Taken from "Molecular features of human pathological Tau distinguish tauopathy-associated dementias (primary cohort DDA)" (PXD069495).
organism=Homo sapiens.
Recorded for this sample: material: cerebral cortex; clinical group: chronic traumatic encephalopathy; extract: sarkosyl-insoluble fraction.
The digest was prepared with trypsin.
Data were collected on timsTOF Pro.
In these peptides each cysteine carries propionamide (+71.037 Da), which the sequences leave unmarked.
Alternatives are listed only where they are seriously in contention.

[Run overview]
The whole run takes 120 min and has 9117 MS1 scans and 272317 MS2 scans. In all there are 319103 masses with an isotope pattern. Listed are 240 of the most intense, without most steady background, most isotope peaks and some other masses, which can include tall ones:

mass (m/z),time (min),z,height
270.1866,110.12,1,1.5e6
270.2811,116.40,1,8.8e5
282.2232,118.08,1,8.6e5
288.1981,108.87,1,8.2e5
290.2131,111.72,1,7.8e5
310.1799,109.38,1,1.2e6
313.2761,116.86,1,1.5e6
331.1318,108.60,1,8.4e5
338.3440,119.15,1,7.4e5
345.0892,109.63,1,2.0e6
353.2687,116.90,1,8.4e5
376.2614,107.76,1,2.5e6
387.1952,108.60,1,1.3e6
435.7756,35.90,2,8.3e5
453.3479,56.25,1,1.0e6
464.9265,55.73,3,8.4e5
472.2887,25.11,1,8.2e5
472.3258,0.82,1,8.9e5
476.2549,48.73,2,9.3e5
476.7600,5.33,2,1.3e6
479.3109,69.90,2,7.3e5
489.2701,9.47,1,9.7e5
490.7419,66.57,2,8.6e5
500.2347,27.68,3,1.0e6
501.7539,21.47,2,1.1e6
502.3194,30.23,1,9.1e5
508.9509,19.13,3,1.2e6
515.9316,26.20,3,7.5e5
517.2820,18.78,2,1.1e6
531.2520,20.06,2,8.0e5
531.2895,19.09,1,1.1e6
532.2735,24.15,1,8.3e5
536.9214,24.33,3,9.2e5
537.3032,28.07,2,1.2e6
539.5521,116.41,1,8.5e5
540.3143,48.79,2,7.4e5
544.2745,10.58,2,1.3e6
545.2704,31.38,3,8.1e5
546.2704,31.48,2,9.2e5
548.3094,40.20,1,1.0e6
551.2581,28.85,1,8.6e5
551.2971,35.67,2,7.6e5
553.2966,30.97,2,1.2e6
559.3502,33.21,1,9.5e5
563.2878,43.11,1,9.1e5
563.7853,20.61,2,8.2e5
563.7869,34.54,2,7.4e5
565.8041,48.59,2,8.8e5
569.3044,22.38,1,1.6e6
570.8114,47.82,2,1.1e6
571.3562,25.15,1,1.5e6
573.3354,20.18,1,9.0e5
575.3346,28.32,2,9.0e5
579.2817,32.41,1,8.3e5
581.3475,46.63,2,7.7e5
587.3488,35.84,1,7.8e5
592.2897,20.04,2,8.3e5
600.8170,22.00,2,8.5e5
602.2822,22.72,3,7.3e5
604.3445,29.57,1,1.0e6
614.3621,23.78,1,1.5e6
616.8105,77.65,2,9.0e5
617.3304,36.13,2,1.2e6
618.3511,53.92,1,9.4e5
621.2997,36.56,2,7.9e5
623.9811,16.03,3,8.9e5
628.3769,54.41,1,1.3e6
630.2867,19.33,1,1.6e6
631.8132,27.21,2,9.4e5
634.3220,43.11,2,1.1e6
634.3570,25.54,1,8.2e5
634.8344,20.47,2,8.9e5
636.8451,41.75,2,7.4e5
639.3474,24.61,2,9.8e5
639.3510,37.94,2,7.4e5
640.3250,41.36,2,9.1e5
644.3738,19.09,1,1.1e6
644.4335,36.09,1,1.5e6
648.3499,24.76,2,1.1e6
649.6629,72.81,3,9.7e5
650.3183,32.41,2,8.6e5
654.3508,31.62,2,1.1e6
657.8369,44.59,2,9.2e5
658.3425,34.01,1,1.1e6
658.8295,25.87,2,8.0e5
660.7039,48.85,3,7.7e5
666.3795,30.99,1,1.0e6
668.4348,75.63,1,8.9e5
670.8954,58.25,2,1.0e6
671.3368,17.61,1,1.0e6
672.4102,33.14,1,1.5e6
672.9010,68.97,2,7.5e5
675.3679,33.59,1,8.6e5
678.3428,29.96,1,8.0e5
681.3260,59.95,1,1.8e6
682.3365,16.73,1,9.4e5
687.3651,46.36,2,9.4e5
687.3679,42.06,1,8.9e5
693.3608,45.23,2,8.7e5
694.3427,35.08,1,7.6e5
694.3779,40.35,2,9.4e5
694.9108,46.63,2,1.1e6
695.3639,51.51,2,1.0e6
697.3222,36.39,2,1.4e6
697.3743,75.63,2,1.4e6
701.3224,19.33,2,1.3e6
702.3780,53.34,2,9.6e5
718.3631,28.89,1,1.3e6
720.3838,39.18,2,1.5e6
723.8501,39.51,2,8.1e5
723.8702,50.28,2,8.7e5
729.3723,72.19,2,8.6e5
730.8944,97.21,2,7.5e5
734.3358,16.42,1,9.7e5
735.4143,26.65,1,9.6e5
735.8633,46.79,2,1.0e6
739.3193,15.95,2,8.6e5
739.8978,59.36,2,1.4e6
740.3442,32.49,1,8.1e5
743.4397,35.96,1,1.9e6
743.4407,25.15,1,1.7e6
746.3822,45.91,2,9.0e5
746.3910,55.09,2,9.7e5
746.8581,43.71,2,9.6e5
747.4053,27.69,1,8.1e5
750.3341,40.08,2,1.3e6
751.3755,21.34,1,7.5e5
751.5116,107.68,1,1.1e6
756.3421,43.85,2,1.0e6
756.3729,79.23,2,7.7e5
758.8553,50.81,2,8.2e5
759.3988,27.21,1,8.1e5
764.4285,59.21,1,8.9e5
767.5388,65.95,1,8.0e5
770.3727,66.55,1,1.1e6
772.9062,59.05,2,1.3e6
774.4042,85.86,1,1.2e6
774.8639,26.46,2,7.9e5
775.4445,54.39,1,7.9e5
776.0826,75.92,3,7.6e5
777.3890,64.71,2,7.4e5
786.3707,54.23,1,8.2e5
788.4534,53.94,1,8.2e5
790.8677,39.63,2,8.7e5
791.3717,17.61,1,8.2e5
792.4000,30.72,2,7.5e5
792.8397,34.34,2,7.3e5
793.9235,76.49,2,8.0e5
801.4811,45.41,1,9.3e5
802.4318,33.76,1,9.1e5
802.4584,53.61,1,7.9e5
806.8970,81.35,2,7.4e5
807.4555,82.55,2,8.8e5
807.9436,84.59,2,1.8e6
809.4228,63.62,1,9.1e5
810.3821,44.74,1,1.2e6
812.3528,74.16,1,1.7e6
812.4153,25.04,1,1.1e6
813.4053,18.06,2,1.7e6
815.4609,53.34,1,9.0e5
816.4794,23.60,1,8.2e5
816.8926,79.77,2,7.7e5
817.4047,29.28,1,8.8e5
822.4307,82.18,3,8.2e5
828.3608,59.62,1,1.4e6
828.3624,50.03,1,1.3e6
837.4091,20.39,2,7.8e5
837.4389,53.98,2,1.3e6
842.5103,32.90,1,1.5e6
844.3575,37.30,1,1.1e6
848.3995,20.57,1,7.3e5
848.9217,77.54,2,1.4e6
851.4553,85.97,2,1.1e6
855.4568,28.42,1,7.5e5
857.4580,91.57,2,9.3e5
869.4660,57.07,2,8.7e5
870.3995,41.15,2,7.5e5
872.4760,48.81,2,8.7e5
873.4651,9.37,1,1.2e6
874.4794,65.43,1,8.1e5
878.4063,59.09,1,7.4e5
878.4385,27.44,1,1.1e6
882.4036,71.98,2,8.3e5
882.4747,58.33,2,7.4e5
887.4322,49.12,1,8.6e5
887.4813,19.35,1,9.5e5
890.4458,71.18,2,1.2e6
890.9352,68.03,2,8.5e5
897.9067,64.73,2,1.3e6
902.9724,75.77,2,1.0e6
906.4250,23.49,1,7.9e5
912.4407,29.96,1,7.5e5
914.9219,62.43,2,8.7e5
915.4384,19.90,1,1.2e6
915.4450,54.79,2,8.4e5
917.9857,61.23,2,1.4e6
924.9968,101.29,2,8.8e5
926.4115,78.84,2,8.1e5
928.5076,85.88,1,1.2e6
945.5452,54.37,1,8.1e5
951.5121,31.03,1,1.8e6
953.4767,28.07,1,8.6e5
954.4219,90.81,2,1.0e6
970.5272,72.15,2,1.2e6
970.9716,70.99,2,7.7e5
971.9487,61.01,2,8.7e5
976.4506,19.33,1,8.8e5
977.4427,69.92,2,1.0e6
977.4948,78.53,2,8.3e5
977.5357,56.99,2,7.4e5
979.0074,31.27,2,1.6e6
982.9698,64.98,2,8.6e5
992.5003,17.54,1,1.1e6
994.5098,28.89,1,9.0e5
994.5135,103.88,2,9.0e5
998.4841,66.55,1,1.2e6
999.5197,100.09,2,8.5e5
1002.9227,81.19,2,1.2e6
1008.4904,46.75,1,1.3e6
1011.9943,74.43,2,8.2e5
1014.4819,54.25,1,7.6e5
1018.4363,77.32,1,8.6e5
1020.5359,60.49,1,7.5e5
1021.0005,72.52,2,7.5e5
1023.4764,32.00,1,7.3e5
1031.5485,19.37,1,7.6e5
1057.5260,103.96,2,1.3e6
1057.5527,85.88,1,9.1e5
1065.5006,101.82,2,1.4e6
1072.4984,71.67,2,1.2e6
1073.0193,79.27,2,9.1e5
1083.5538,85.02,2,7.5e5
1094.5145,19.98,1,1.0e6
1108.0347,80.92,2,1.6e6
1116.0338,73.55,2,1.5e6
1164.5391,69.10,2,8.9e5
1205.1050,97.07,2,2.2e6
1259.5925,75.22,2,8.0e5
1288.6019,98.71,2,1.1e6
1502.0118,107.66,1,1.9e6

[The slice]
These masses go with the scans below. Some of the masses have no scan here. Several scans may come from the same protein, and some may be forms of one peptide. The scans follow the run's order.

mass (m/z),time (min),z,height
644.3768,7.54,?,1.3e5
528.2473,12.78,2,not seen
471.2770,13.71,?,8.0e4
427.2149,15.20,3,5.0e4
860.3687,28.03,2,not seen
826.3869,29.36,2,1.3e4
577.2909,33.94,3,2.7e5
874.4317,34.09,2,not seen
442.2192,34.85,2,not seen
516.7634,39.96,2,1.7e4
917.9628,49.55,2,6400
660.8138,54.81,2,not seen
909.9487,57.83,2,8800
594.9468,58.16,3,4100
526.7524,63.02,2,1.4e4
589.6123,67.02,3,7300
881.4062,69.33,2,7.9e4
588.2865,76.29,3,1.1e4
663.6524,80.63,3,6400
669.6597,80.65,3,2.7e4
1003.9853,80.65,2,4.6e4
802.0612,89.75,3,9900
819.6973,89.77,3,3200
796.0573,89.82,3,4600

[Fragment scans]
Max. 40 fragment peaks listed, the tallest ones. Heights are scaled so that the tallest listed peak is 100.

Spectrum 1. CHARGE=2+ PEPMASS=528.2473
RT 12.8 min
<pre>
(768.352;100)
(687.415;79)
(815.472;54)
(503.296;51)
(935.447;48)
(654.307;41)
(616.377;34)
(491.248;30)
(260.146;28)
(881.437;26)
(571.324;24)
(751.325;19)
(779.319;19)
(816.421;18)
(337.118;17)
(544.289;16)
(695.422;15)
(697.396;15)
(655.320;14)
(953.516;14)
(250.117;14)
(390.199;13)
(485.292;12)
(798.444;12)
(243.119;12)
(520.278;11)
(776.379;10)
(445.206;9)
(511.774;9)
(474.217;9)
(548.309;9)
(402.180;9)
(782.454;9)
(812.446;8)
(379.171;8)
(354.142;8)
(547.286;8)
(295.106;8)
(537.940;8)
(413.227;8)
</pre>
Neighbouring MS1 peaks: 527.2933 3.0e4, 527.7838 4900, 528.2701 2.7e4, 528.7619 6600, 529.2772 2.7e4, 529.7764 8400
Annotated peaks: 768.352: y6 | 654.307: y5 | 491.248: y4 | 260.146: a2 | 881.437: y7 | 751.325: y6-NH3 | 390.199: y3 | 474.217: y4-NH3 | 402.180: b3
First choice: CINYTNEK
Confidence: very strong
Alternatives: n/a
From: Myosin-10 (MYH10, P35580) (or a close relative)

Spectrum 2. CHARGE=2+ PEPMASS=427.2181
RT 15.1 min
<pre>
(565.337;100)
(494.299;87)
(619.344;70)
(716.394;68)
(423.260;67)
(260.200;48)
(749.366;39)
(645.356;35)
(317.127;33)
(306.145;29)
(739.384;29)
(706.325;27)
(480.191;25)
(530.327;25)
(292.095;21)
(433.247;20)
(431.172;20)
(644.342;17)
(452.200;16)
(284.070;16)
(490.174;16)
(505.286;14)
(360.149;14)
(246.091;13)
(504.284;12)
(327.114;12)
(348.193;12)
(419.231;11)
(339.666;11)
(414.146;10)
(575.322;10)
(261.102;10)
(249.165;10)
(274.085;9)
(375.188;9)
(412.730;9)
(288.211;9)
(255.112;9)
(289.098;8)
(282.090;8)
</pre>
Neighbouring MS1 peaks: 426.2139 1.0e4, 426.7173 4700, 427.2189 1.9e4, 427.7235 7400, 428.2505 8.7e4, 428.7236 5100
Annotated peaks: 565.337: y5 | 494.299: y4 | 423.260: y3 | 260.200: y2 | 317.127: internal-CAA | 306.145: internal-AAY | 739.384: y6 | 480.191: internal-CAAY | 431.172: b4 | 348.193: internal-AYL | 419.231: internal-AAYL | 414.146: b4-NH3 | 261.102: a2 | 289.098: b2
First choice: NCAAYLK
Confidence: very strong
Alternatives: n/a
From: Myosin-10 (MYH10, P35580) (or a close relative)

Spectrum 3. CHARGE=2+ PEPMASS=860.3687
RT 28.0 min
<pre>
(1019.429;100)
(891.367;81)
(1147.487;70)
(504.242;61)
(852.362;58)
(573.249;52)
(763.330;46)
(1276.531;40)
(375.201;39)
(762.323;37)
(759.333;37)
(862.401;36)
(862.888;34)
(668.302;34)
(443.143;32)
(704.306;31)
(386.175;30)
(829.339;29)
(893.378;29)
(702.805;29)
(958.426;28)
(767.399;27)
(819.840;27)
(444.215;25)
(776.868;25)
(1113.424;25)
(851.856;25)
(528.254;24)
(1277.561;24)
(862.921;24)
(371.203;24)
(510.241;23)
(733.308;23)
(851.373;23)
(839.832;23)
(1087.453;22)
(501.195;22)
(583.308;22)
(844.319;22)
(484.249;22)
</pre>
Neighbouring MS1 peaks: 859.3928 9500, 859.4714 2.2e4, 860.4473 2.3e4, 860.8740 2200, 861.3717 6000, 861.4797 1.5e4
Annotated peaks: 1019.429: y8 | 891.367: y7 | 1147.487: y9 | 504.242: y4 | 573.249: b5 | 1276.531: y10 | 375.201: y3 | 762.323: y6 | 759.333: y12 2+ | 702.805: y11 2+ | 958.426: b8 | 444.215: b4 | 851.856: precursor-NH3 2+ | 851.373: precursor-H2O 2+ | 1087.453: b9
First choice: N[Deamidated]SLQEQQEEEEEAR
Confidence: strong
Alternatives: n/a
From: Myosin-10 (MYH10, P35580)

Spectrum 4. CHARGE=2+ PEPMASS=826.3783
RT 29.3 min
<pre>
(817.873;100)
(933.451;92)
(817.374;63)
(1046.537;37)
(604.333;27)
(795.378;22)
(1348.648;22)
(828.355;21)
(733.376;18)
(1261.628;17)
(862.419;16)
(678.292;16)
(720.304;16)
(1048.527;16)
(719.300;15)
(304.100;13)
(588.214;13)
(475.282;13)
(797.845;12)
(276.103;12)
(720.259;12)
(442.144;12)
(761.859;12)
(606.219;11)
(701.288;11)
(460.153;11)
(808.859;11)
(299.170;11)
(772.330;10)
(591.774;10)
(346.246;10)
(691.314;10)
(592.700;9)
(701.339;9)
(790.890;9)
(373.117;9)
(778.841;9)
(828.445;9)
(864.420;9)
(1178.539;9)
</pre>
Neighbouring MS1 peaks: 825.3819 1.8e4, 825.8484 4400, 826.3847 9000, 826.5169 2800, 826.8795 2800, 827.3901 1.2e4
Annotated peaks: 817.873: precursor-NH3 2+ | 933.451: y8 | 817.374: precursor-H2O 2+ | 1046.537: y9 | 604.333: y5 | 1348.648: y12 | 733.376: y6 | 1261.628: y11 | 862.419: y7 | 719.300: b6 | 304.100: b2 | 588.214: b5-H2O | 475.282: y4 | 276.103: a2 | 761.859: y13 2+ | 606.219: b5 | 701.288: b6-H2O | 460.153: b4-H2O | 772.330: b7-H2O | 346.246: y3 | 691.314: a6 | 373.117: b3-H2O
First choice: ECSSQLAEEEEKAK
Confidence: very strong
Alternatives: n/a
From: Myosin-10 (MYH10, P35580)

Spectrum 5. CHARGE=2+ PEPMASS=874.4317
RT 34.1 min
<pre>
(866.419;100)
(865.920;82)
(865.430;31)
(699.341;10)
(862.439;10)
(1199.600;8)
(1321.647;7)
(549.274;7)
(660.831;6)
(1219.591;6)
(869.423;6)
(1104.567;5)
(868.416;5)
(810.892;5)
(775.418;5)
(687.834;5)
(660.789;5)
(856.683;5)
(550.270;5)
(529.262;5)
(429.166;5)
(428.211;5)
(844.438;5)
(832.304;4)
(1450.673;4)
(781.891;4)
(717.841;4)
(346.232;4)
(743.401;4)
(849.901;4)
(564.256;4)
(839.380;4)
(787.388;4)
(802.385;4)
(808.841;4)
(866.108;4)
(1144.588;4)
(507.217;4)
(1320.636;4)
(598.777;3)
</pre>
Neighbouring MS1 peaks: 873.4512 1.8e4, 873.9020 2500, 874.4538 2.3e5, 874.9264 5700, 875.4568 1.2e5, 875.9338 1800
Annotated peaks: 866.419: precursor-NH3 2+ iso1 | 865.920: precursor-NH3 2+ | 865.430: precursor-H2O 2+ | 862.439: y7 | 1199.600: b11 | 549.274: y4 | 660.831: y11 2+ | 1219.591: y10 | 869.423: b8-H2O iso1 | 1104.567: y9 | 868.416: b8-H2O | 529.262: b5 | 428.211: b4 | 844.438: y7-H2O | 781.891: y13 2+ | 1320.636: y11
First choice: QGLETDNKELACEVK
Confidence: strong
Alternatives: n/a
From: Myosin-10 (MYH10, P35580)

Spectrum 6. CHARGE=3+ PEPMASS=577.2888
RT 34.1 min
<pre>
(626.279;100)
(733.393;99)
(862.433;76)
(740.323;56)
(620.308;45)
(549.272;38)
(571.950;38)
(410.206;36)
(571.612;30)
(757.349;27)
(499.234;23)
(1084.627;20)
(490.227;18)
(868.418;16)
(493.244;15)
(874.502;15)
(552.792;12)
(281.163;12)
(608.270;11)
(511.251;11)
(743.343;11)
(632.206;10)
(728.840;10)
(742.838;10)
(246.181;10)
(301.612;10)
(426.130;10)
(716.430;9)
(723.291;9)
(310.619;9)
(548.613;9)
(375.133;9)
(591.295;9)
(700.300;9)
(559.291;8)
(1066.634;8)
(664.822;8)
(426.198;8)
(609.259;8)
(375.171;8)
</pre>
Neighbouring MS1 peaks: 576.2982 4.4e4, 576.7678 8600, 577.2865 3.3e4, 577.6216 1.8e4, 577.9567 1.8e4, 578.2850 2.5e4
Relative to scan 5, the neutral mass is about 18.00 Da lighter. Shared peaks include that scan's y4 and y7. Shifted by that mass: that scan's b5 to 511.251.
Annotated peaks: 626.279: b6 | 733.393: y6 | 862.433: y7 | 740.323: b7 | 620.308: y5 | 549.272: y4 | 571.950: precursor-NH3 3+ iso1 | 410.206: b4-H2O | 571.612: precursor-NH3 3+ | 499.234: b9 2+ | 490.227: b9-H2O 2+ | 868.418: b8 | 493.244: b5-H2O | 552.792: y9 2+ | 281.163: b3-H2O | 608.270: b6-H2O | 511.251: b5 | 743.343: b13 2+ iso1 | 742.838: b13 2+ | 246.181: y2 | 723.291: b7-NH3 | 375.133: internal-ACE | 591.295: b11 2+ | 426.198: b8-NH3 2+
First choice: QGLET[Dehydrated]DNKELACEVK
Confidence: weak
Alternatives: QGLE[Dehydrated]TDNKELACEVK, very weak; QGLETD[Dehydrated]NKELACEVK, very weak
From: Myosin-10 (MYH10, P35580)

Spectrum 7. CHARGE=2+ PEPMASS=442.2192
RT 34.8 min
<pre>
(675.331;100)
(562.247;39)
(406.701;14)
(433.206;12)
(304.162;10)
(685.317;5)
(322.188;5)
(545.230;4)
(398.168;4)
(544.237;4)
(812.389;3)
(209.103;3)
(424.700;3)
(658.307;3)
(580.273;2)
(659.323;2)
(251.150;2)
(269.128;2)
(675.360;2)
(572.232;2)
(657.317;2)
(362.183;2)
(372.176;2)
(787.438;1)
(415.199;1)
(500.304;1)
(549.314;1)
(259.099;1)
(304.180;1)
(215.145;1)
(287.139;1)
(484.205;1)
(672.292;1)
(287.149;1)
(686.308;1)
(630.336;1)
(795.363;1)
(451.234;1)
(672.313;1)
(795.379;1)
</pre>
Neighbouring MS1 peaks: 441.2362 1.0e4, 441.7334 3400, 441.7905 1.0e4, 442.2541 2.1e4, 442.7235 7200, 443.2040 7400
Annotated peaks: 675.331: y5 | 562.247: y4 | 406.701: y6 2+ | 433.206: y3 | 304.162: y2 | 322.188: b3 | 544.237: y4-H2O | 812.389: y6 | 209.103: b2 | 658.307: y5-NH3 | 580.273: b5 | 251.150: internal-HL | 657.317: y5-H2O | 372.176: internal-LEE | 304.180: b3-H2O | 795.363: y6-NH3 | 451.234: b4
First choice: AHLEEER
Confidence: very strong
Alternatives: n/a
From: Myosin-10 (MYH10, P35580) (or a close relative)

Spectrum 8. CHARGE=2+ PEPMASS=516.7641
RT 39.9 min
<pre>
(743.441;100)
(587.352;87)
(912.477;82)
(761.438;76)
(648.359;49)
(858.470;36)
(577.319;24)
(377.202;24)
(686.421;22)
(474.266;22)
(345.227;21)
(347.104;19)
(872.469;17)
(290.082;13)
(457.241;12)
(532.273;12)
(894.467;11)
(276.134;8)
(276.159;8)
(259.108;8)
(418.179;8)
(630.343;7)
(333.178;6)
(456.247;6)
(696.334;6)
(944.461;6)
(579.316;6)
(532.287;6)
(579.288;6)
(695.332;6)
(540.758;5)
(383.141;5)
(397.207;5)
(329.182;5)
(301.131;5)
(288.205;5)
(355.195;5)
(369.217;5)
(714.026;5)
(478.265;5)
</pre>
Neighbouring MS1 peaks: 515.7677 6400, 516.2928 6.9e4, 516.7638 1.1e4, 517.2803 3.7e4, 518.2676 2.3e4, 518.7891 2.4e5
Annotated peaks: 743.441: y7 | 587.352: y5 | 858.470: y8 | 686.421: y6 | 474.266: y4 | 345.227: y3 | 347.104: b3 | 290.082: b2 | 457.241: y4-NH3 | 288.205: y2
First choice: CN[Deamidated]GVLEGIR
Confidence: very strong
Alternatives: n/a
From: Myosin-10 (MYH10, P35580) (or a close relative)

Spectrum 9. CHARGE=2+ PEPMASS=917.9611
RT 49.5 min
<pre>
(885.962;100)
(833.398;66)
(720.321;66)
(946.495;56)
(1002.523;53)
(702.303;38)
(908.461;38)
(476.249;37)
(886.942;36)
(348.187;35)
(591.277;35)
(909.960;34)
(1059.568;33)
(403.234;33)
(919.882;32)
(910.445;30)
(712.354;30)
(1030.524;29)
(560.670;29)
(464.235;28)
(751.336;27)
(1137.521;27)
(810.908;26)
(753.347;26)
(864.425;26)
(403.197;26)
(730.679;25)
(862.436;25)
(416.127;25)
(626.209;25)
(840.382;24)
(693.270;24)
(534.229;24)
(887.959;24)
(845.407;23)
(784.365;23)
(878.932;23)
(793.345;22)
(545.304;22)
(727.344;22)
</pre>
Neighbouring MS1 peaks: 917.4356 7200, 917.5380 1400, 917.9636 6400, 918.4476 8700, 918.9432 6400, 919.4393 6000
Annotated peaks: 885.962: precursor-CH4SO 2+ | 833.398: y7 | 720.321: y6 | 946.495: y8 | 1002.523: b8 | 702.303: y6-H2O | 476.249: y4 | 348.187: y3 | 591.277: y5 | 1059.568: y9 | 712.354: b6-CH4SO | 534.229: b4 | 845.407: y14-NH3 2+
First choice: KM[Oxidation]EEEILLLEDQNSK
Confidence: very strong
Alternatives: n/a
From: Myosin-10 (MYH10, P35580)

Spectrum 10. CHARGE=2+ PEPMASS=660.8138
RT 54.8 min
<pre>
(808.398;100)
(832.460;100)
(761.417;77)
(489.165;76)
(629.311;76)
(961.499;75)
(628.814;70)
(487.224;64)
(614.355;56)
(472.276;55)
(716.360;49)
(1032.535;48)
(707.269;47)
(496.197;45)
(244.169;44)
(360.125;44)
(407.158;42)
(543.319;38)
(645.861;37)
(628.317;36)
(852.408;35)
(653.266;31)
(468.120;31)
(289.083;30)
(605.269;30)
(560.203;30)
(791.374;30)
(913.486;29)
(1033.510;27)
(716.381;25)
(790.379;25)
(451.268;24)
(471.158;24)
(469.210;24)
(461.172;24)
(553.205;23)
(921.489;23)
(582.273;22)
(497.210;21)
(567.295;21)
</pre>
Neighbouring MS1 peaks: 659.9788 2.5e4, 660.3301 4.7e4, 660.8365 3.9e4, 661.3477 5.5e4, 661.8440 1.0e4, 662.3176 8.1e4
Annotated peaks: 832.460: y7 | 761.417: y6 | 489.165: b4 | 961.499: y8 | 1032.535: y9 | 360.125: b3 | 289.083: b2 | 560.203: b5 | 471.158: b4-H2O | 461.172: a4
First choice: [Acetyl]-MDAEAEDKTLR
Confidence: strong
Alternatives: n/a
From: Suppression of tumorigenicity 18 protein (ST18, O60284)

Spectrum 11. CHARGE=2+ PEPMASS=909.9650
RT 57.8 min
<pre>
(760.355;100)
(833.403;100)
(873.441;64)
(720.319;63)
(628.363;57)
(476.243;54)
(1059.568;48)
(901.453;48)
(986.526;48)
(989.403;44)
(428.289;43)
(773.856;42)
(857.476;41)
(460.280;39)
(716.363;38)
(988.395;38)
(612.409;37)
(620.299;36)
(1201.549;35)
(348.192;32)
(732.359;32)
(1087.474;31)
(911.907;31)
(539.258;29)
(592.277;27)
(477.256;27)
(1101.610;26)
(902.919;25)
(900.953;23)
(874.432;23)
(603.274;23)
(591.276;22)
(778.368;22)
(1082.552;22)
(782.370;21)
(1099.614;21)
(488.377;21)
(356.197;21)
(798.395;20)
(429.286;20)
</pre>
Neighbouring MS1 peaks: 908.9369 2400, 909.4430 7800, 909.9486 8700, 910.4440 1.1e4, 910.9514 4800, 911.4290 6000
Against scan 9, the neutral mass is about 15.99 Da lighter. Shared peaks include that scan's y3, y4, y5, y6, y7 and y9. Shifted by that mass: scan 9's b8 to 986.526.
Annotated peaks: 760.355: b6 | 833.403: y7 | 873.441: b7 | 720.319: y6 | 476.243: y4 | 1059.568: y9 | 901.453: precursor-NH3 2+ | 986.526: b8 | 348.192: y3 | 732.359: a6 | 900.953: precursor-H2O 2+ | 591.276: y5 | 1099.614: b9
First choice: KMEEEILLLEDQNSK
Confidence: very strong
Alternatives: n/a
From: Myosin-10 (MYH10, P35580)

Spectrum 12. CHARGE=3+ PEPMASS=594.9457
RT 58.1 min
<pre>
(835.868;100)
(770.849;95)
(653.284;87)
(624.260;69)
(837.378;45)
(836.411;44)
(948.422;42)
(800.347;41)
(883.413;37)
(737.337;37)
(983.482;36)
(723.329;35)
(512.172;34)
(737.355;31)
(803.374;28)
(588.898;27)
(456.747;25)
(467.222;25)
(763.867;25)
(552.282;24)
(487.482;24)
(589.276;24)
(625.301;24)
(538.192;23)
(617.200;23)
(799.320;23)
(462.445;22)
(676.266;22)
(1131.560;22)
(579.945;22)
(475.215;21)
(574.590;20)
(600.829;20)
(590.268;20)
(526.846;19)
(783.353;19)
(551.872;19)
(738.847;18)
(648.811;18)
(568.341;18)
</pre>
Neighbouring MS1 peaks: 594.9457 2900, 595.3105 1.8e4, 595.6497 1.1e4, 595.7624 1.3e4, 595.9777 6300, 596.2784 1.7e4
Annotated peaks: 770.849: y12 2+ | 653.284: y5 | 624.260: b5 | 836.411: b7 | 800.347: y6 | 883.413: y7-CH4SO | 983.482: b8 | 737.355: b6 | 589.276: precursor-NH3 3+ | 738.847: y12-CH4SO 2+ | 648.811: y10 2+
First choice: LEDEHLVFFCQM[Oxidation]GK
Confidence: very strong
Alternatives: n/a
From: Thiosulfate:glutathione sulfurtransferase (TSTD1, Q8NFU3)

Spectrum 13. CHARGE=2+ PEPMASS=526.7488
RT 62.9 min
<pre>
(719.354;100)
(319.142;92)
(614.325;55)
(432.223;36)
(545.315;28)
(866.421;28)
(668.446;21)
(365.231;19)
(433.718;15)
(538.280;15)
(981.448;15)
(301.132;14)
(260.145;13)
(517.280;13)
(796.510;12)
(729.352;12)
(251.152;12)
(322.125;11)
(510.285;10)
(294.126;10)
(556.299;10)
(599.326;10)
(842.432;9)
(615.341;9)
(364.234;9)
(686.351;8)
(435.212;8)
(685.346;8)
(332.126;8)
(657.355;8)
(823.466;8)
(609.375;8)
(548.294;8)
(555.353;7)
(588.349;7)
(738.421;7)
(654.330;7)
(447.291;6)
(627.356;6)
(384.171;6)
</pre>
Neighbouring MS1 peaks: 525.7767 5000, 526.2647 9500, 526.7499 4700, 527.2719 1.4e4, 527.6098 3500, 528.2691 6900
Annotated peaks: 719.354: y5 | 319.142: y2 | 432.223: y3 | 545.315: y4 | 866.421: y6 | 433.718: y6 2+ | 538.280: internal-CIIH | 981.448: y7 | 251.152: internal-IH | 364.234: internal-IIH | 548.294: internal-FCII
First choice: ADFCIIHY
Confidence: very strong
Alternatives: n/a
From: Myosin-10 (MYH10, P35580) (or a close relative)

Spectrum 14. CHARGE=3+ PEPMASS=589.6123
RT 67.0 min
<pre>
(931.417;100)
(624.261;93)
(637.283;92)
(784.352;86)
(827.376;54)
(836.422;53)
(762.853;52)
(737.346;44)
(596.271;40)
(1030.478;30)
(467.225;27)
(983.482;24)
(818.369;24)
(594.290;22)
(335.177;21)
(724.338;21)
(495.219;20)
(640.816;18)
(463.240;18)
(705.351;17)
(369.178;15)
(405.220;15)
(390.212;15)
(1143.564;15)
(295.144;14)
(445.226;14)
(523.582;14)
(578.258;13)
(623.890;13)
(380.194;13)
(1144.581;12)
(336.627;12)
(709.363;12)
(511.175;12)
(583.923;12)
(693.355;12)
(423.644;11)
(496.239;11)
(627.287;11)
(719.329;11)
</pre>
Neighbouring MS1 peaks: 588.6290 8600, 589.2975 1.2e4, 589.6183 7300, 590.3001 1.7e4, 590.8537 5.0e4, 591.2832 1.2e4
Compared with scan 12, this peptide measures about 16.00 Da lighter. Recurring here: scan 12's b5, b6, b7 and b8. Moved by the same mass, divided by the ion's charge: that scan's y5 to 637.283, y6 to 784.352, y10 2+ to 640.816, y12 2+ to 762.853.
Annotated peaks: 931.417: y7 | 624.261: b5 | 637.283: y5 | 784.352: y6 | 827.376: y13 2+ | 836.422: b7 | 762.853: y12 2+ | 737.346: b6 | 596.271: a5 | 1030.478: y8 | 983.482: b8 | 818.369: y13-H2O 2+ | 335.177: y3 | 495.219: internal-DEHL | 640.816: y10 2+ | 463.240: y4 | 705.351: y11 2+ | 369.178: b6 2+ | 1143.564: y9 | 295.144: internal-FF | 445.226: y4-H2O | 380.194: internal-EHL | 511.175: internal-EDEH | 719.329: b6-H2O
First choice: LEDEHLVFFCQMGK
Confidence: very strong
Alternatives: n/a
From: Thiosulfate:glutathione sulfurtransferase (TSTD1, Q8NFU3)

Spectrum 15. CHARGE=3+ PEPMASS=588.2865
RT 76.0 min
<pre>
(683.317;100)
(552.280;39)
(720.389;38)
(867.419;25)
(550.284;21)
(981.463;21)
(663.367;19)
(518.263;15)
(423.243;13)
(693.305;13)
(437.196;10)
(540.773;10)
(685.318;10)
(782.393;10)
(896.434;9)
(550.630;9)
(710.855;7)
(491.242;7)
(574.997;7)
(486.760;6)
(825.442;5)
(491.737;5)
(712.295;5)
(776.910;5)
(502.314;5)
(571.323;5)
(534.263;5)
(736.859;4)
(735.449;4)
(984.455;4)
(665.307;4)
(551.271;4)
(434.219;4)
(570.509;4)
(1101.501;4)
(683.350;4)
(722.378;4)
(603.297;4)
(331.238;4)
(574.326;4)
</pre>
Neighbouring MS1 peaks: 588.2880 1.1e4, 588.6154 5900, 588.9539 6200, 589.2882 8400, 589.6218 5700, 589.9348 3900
Annotated peaks: no assignments
First choice: unknown

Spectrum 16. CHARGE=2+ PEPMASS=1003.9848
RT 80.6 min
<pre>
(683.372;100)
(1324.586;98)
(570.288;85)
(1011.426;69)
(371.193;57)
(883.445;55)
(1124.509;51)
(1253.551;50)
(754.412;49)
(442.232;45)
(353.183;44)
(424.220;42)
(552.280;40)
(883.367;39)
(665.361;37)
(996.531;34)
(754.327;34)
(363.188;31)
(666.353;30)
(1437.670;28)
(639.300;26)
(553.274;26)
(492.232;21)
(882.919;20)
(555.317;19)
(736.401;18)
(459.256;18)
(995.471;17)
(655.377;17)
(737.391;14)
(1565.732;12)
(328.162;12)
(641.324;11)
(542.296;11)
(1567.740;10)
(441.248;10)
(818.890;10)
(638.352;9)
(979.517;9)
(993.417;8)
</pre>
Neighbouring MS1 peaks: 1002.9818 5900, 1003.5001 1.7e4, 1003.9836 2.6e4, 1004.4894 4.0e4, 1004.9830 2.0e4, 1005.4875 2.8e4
Annotated peaks: 683.372: b6 | 1324.586: y11 | 570.288: b5 | 1011.426: y8 | 371.193: b3 | 883.445: b8 | 1124.509: y9 | 1253.551: y10 | 754.412: b7 | 442.232: b4 | 353.183: b3-H2O | 424.220: b4-H2O | 552.280: b5-H2O | 883.367: y7 | 665.361: b6-H2O | 996.531: b9 | 754.327: y6 | 363.188: y3 | 666.353: b6-NH3 | 1437.670: y12 | 639.300: y5 | 492.232: y4 | 882.919: y15 2+ | 736.401: b7-H2O | 995.471: precursor-NH3 2+ | 655.377: a6 | 737.391: b7-NH3 | 1565.732: y13 | 328.162: internal-QAQ | 542.296: a5 | 441.248: internal-LQAQ | 818.890: y14 2+ | 979.517: b9-NH3 | 993.417: y8-H2O
First choice: ELQAQIAELQEDFESEK
Confidence: very strong
Alternatives: n/a
From: Myosin-10 (MYH10, P35580)

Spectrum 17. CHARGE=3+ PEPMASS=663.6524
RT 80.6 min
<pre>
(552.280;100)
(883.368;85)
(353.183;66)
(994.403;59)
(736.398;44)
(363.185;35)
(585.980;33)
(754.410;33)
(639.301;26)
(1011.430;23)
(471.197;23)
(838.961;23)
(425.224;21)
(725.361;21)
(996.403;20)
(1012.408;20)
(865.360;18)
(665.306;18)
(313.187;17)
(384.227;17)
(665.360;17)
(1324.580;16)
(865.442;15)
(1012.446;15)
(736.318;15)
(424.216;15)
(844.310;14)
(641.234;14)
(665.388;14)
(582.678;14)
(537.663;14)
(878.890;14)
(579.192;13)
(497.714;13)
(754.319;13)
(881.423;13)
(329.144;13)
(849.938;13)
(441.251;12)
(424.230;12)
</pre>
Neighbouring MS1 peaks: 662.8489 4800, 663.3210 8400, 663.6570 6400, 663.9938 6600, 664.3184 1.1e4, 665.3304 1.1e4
Against scan 16, the neutral mass is about 18.02 Da lighter. The peaks in common include that scan's y3, y5, y6, y7, y8 and y11. Shifted by that mass: that scan's b3 to 353.183, b4 to 424.216, b5 to 552.280, b6 to 665.360, b7 to 736.398.
Annotated peaks: 552.280: b5 | 883.368: y7 | 353.183: b3 | 994.403: y8-NH3 | 736.398: b7 | 363.185: y3 | 639.301: y5 | 1011.430: y8 | 865.360: y7-H2O | 313.187: internal-LQA | 384.227: internal-AQIA | 665.360: b6 | 1324.580: y11 | 865.442: b8 | 736.318: y6-H2O | 424.216: b4 | 754.319: y6
First choice: [Glu->pyro-Glu]-ELQAQIAELQEDFESEK
Confidence: moderate
Alternatives: n/a
From: Myosin-10 (MYH10, P35580), if the peptide is right

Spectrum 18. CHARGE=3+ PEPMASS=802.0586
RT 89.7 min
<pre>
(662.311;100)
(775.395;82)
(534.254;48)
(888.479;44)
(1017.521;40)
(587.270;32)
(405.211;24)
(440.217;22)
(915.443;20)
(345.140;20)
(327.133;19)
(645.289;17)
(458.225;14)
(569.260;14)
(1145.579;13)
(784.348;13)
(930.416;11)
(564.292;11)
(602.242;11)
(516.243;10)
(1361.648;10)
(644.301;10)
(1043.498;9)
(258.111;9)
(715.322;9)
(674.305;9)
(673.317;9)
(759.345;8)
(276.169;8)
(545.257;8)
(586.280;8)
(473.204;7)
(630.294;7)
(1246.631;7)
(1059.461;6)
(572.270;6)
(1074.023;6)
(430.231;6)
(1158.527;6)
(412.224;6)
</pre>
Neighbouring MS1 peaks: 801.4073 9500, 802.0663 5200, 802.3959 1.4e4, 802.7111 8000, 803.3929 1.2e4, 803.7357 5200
Annotated peaks: 662.311: y5 | 775.395: y6 | 534.254: y4 | 888.479: y7 | 1017.521: y8 | 587.270: b6 | 405.211: y3 | 440.217: b5-H2O | 915.443: b9 | 345.140: b4 | 327.133: b4-H2O | 645.289: y5-NH3 | 458.225: b5 | 569.260: b6-H2O | 1145.579: y9 | 784.348: b8-H2O | 564.292: y9-H2O 2+ | 516.243: y4-H2O | 1361.648: y11 | 644.301: y5-H2O | 1043.498: b10 | 258.111: b3 | 674.305: b7 | 276.169: y2 | 1246.631: y10 | 1074.023: y18 2+ | 430.231: a5 | 1158.527: b11
First choice: DAASLESQLQDTQELLQEETR
Confidence: very strong
Alternatives: n/a
From: Myosin-10 (MYH10, P35580)

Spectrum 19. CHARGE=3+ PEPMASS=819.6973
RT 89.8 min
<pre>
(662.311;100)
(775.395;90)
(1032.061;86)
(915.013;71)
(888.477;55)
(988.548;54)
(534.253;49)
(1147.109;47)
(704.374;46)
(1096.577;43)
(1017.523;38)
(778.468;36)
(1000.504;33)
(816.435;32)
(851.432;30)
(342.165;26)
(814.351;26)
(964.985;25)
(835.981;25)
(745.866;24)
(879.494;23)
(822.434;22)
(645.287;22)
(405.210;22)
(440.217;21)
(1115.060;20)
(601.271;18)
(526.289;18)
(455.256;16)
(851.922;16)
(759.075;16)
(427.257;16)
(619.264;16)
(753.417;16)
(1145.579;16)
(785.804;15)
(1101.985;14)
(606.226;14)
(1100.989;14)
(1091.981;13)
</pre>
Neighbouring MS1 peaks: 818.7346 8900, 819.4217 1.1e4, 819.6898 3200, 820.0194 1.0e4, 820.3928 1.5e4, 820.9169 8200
Annotated peaks: 662.311: y5 | 775.395: y6 | 888.477: y7 | 534.253: y4 | 1017.523: y8 | 1000.504: y8-NH3 | 645.287: y5-NH3 | 405.210: y3 | 440.217: b5-H2O | 1145.579: y9
First choice: DAASLESQLQDTQELLQEETR with an iron(III) ion in place of three protons (+52.911 Da) (unlocalised)
Confidence: weak
Alternatives: n/a
From: Myosin-10 (MYH10, P35580), if the peptide is right

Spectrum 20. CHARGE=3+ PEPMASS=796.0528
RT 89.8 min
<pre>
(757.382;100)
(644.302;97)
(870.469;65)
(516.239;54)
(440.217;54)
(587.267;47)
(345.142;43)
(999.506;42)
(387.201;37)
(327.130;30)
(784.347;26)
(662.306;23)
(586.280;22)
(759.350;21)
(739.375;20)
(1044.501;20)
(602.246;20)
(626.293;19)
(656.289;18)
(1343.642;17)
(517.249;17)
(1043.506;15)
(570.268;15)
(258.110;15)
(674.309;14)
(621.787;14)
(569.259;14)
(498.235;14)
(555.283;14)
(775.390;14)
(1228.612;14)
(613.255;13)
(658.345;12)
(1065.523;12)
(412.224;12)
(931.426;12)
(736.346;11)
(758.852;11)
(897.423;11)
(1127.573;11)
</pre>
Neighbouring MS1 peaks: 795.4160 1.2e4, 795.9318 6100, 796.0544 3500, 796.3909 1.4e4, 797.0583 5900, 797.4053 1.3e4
Annotated peaks: no assignments
First choice: unknown

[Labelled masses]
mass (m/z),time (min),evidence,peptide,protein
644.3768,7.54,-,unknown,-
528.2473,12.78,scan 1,CINYTNEK,MYH10 (or a close relative)
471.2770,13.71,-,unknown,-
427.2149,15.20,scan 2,NCAAYLK,MYH10 (or a close relative)
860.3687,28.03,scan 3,N[Deamidated]SLQEQQEEEEEAR,MYH10
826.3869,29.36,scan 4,ECSSQLAEEEEKAK,MYH10
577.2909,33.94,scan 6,QGLET[Dehydrated]DNKELACEVK (site uncertain),MYH10
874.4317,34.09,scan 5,QGLETDNKELACEVK,MYH10
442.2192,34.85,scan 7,AHLEEER,MYH10 (or a close relative)
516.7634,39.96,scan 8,CN[Deamidated]GVLEGIR,MYH10 (or a close relative)
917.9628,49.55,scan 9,KM[Oxidation]EEEILLLEDQNSK,MYH10
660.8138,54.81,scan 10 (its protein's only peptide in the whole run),[Acetyl]-MDAEAEDKTLR,ST18 (rests on one peptide)
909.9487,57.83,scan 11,KMEEEILLLEDQNSK,MYH10
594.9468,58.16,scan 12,LEDEHLVFFCQM[Oxidation]GK,TSTD1
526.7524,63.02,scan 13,ADFCIIHY,MYH10 (or a close relative)
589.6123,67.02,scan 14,LEDEHLVFFCQMGK,TSTD1
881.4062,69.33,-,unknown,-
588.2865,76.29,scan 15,unknown,-
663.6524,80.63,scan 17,[Glu->pyro-Glu]-ELQAQIAELQEDFESEK (uncertain),"MYH10, if the peptide is right"
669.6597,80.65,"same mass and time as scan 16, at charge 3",ELQAQIAELQEDFESEK,MYH10
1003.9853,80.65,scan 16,ELQAQIAELQEDFESEK,MYH10
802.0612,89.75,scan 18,DAASLESQLQDTQELLQEETR,MYH10
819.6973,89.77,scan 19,DAASLESQLQDTQELLQEETR + an iron(III) ion in place of three protons (+52.911 Da) (site open) (only a guess),"MYH10, if the peptide is right"
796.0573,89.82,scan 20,unknown,-

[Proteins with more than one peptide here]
- Scans 1, 2, 3, 4, 5, 6, 7, 8, 9, 11, 13, 16 and 18: 11 peptides of Myosin-10 (MYH10, P35580). These scans cover residues 475-482, 573-580, 701-709, 776-782, 822-828, 982-996, 1010-1023, 1115-1131, 1227-1241, 1309-1329 and 1346-1359 of its 1976 residues. 5 of the peptides could also come from a close relative. Scans 17 and 19 may belong here too.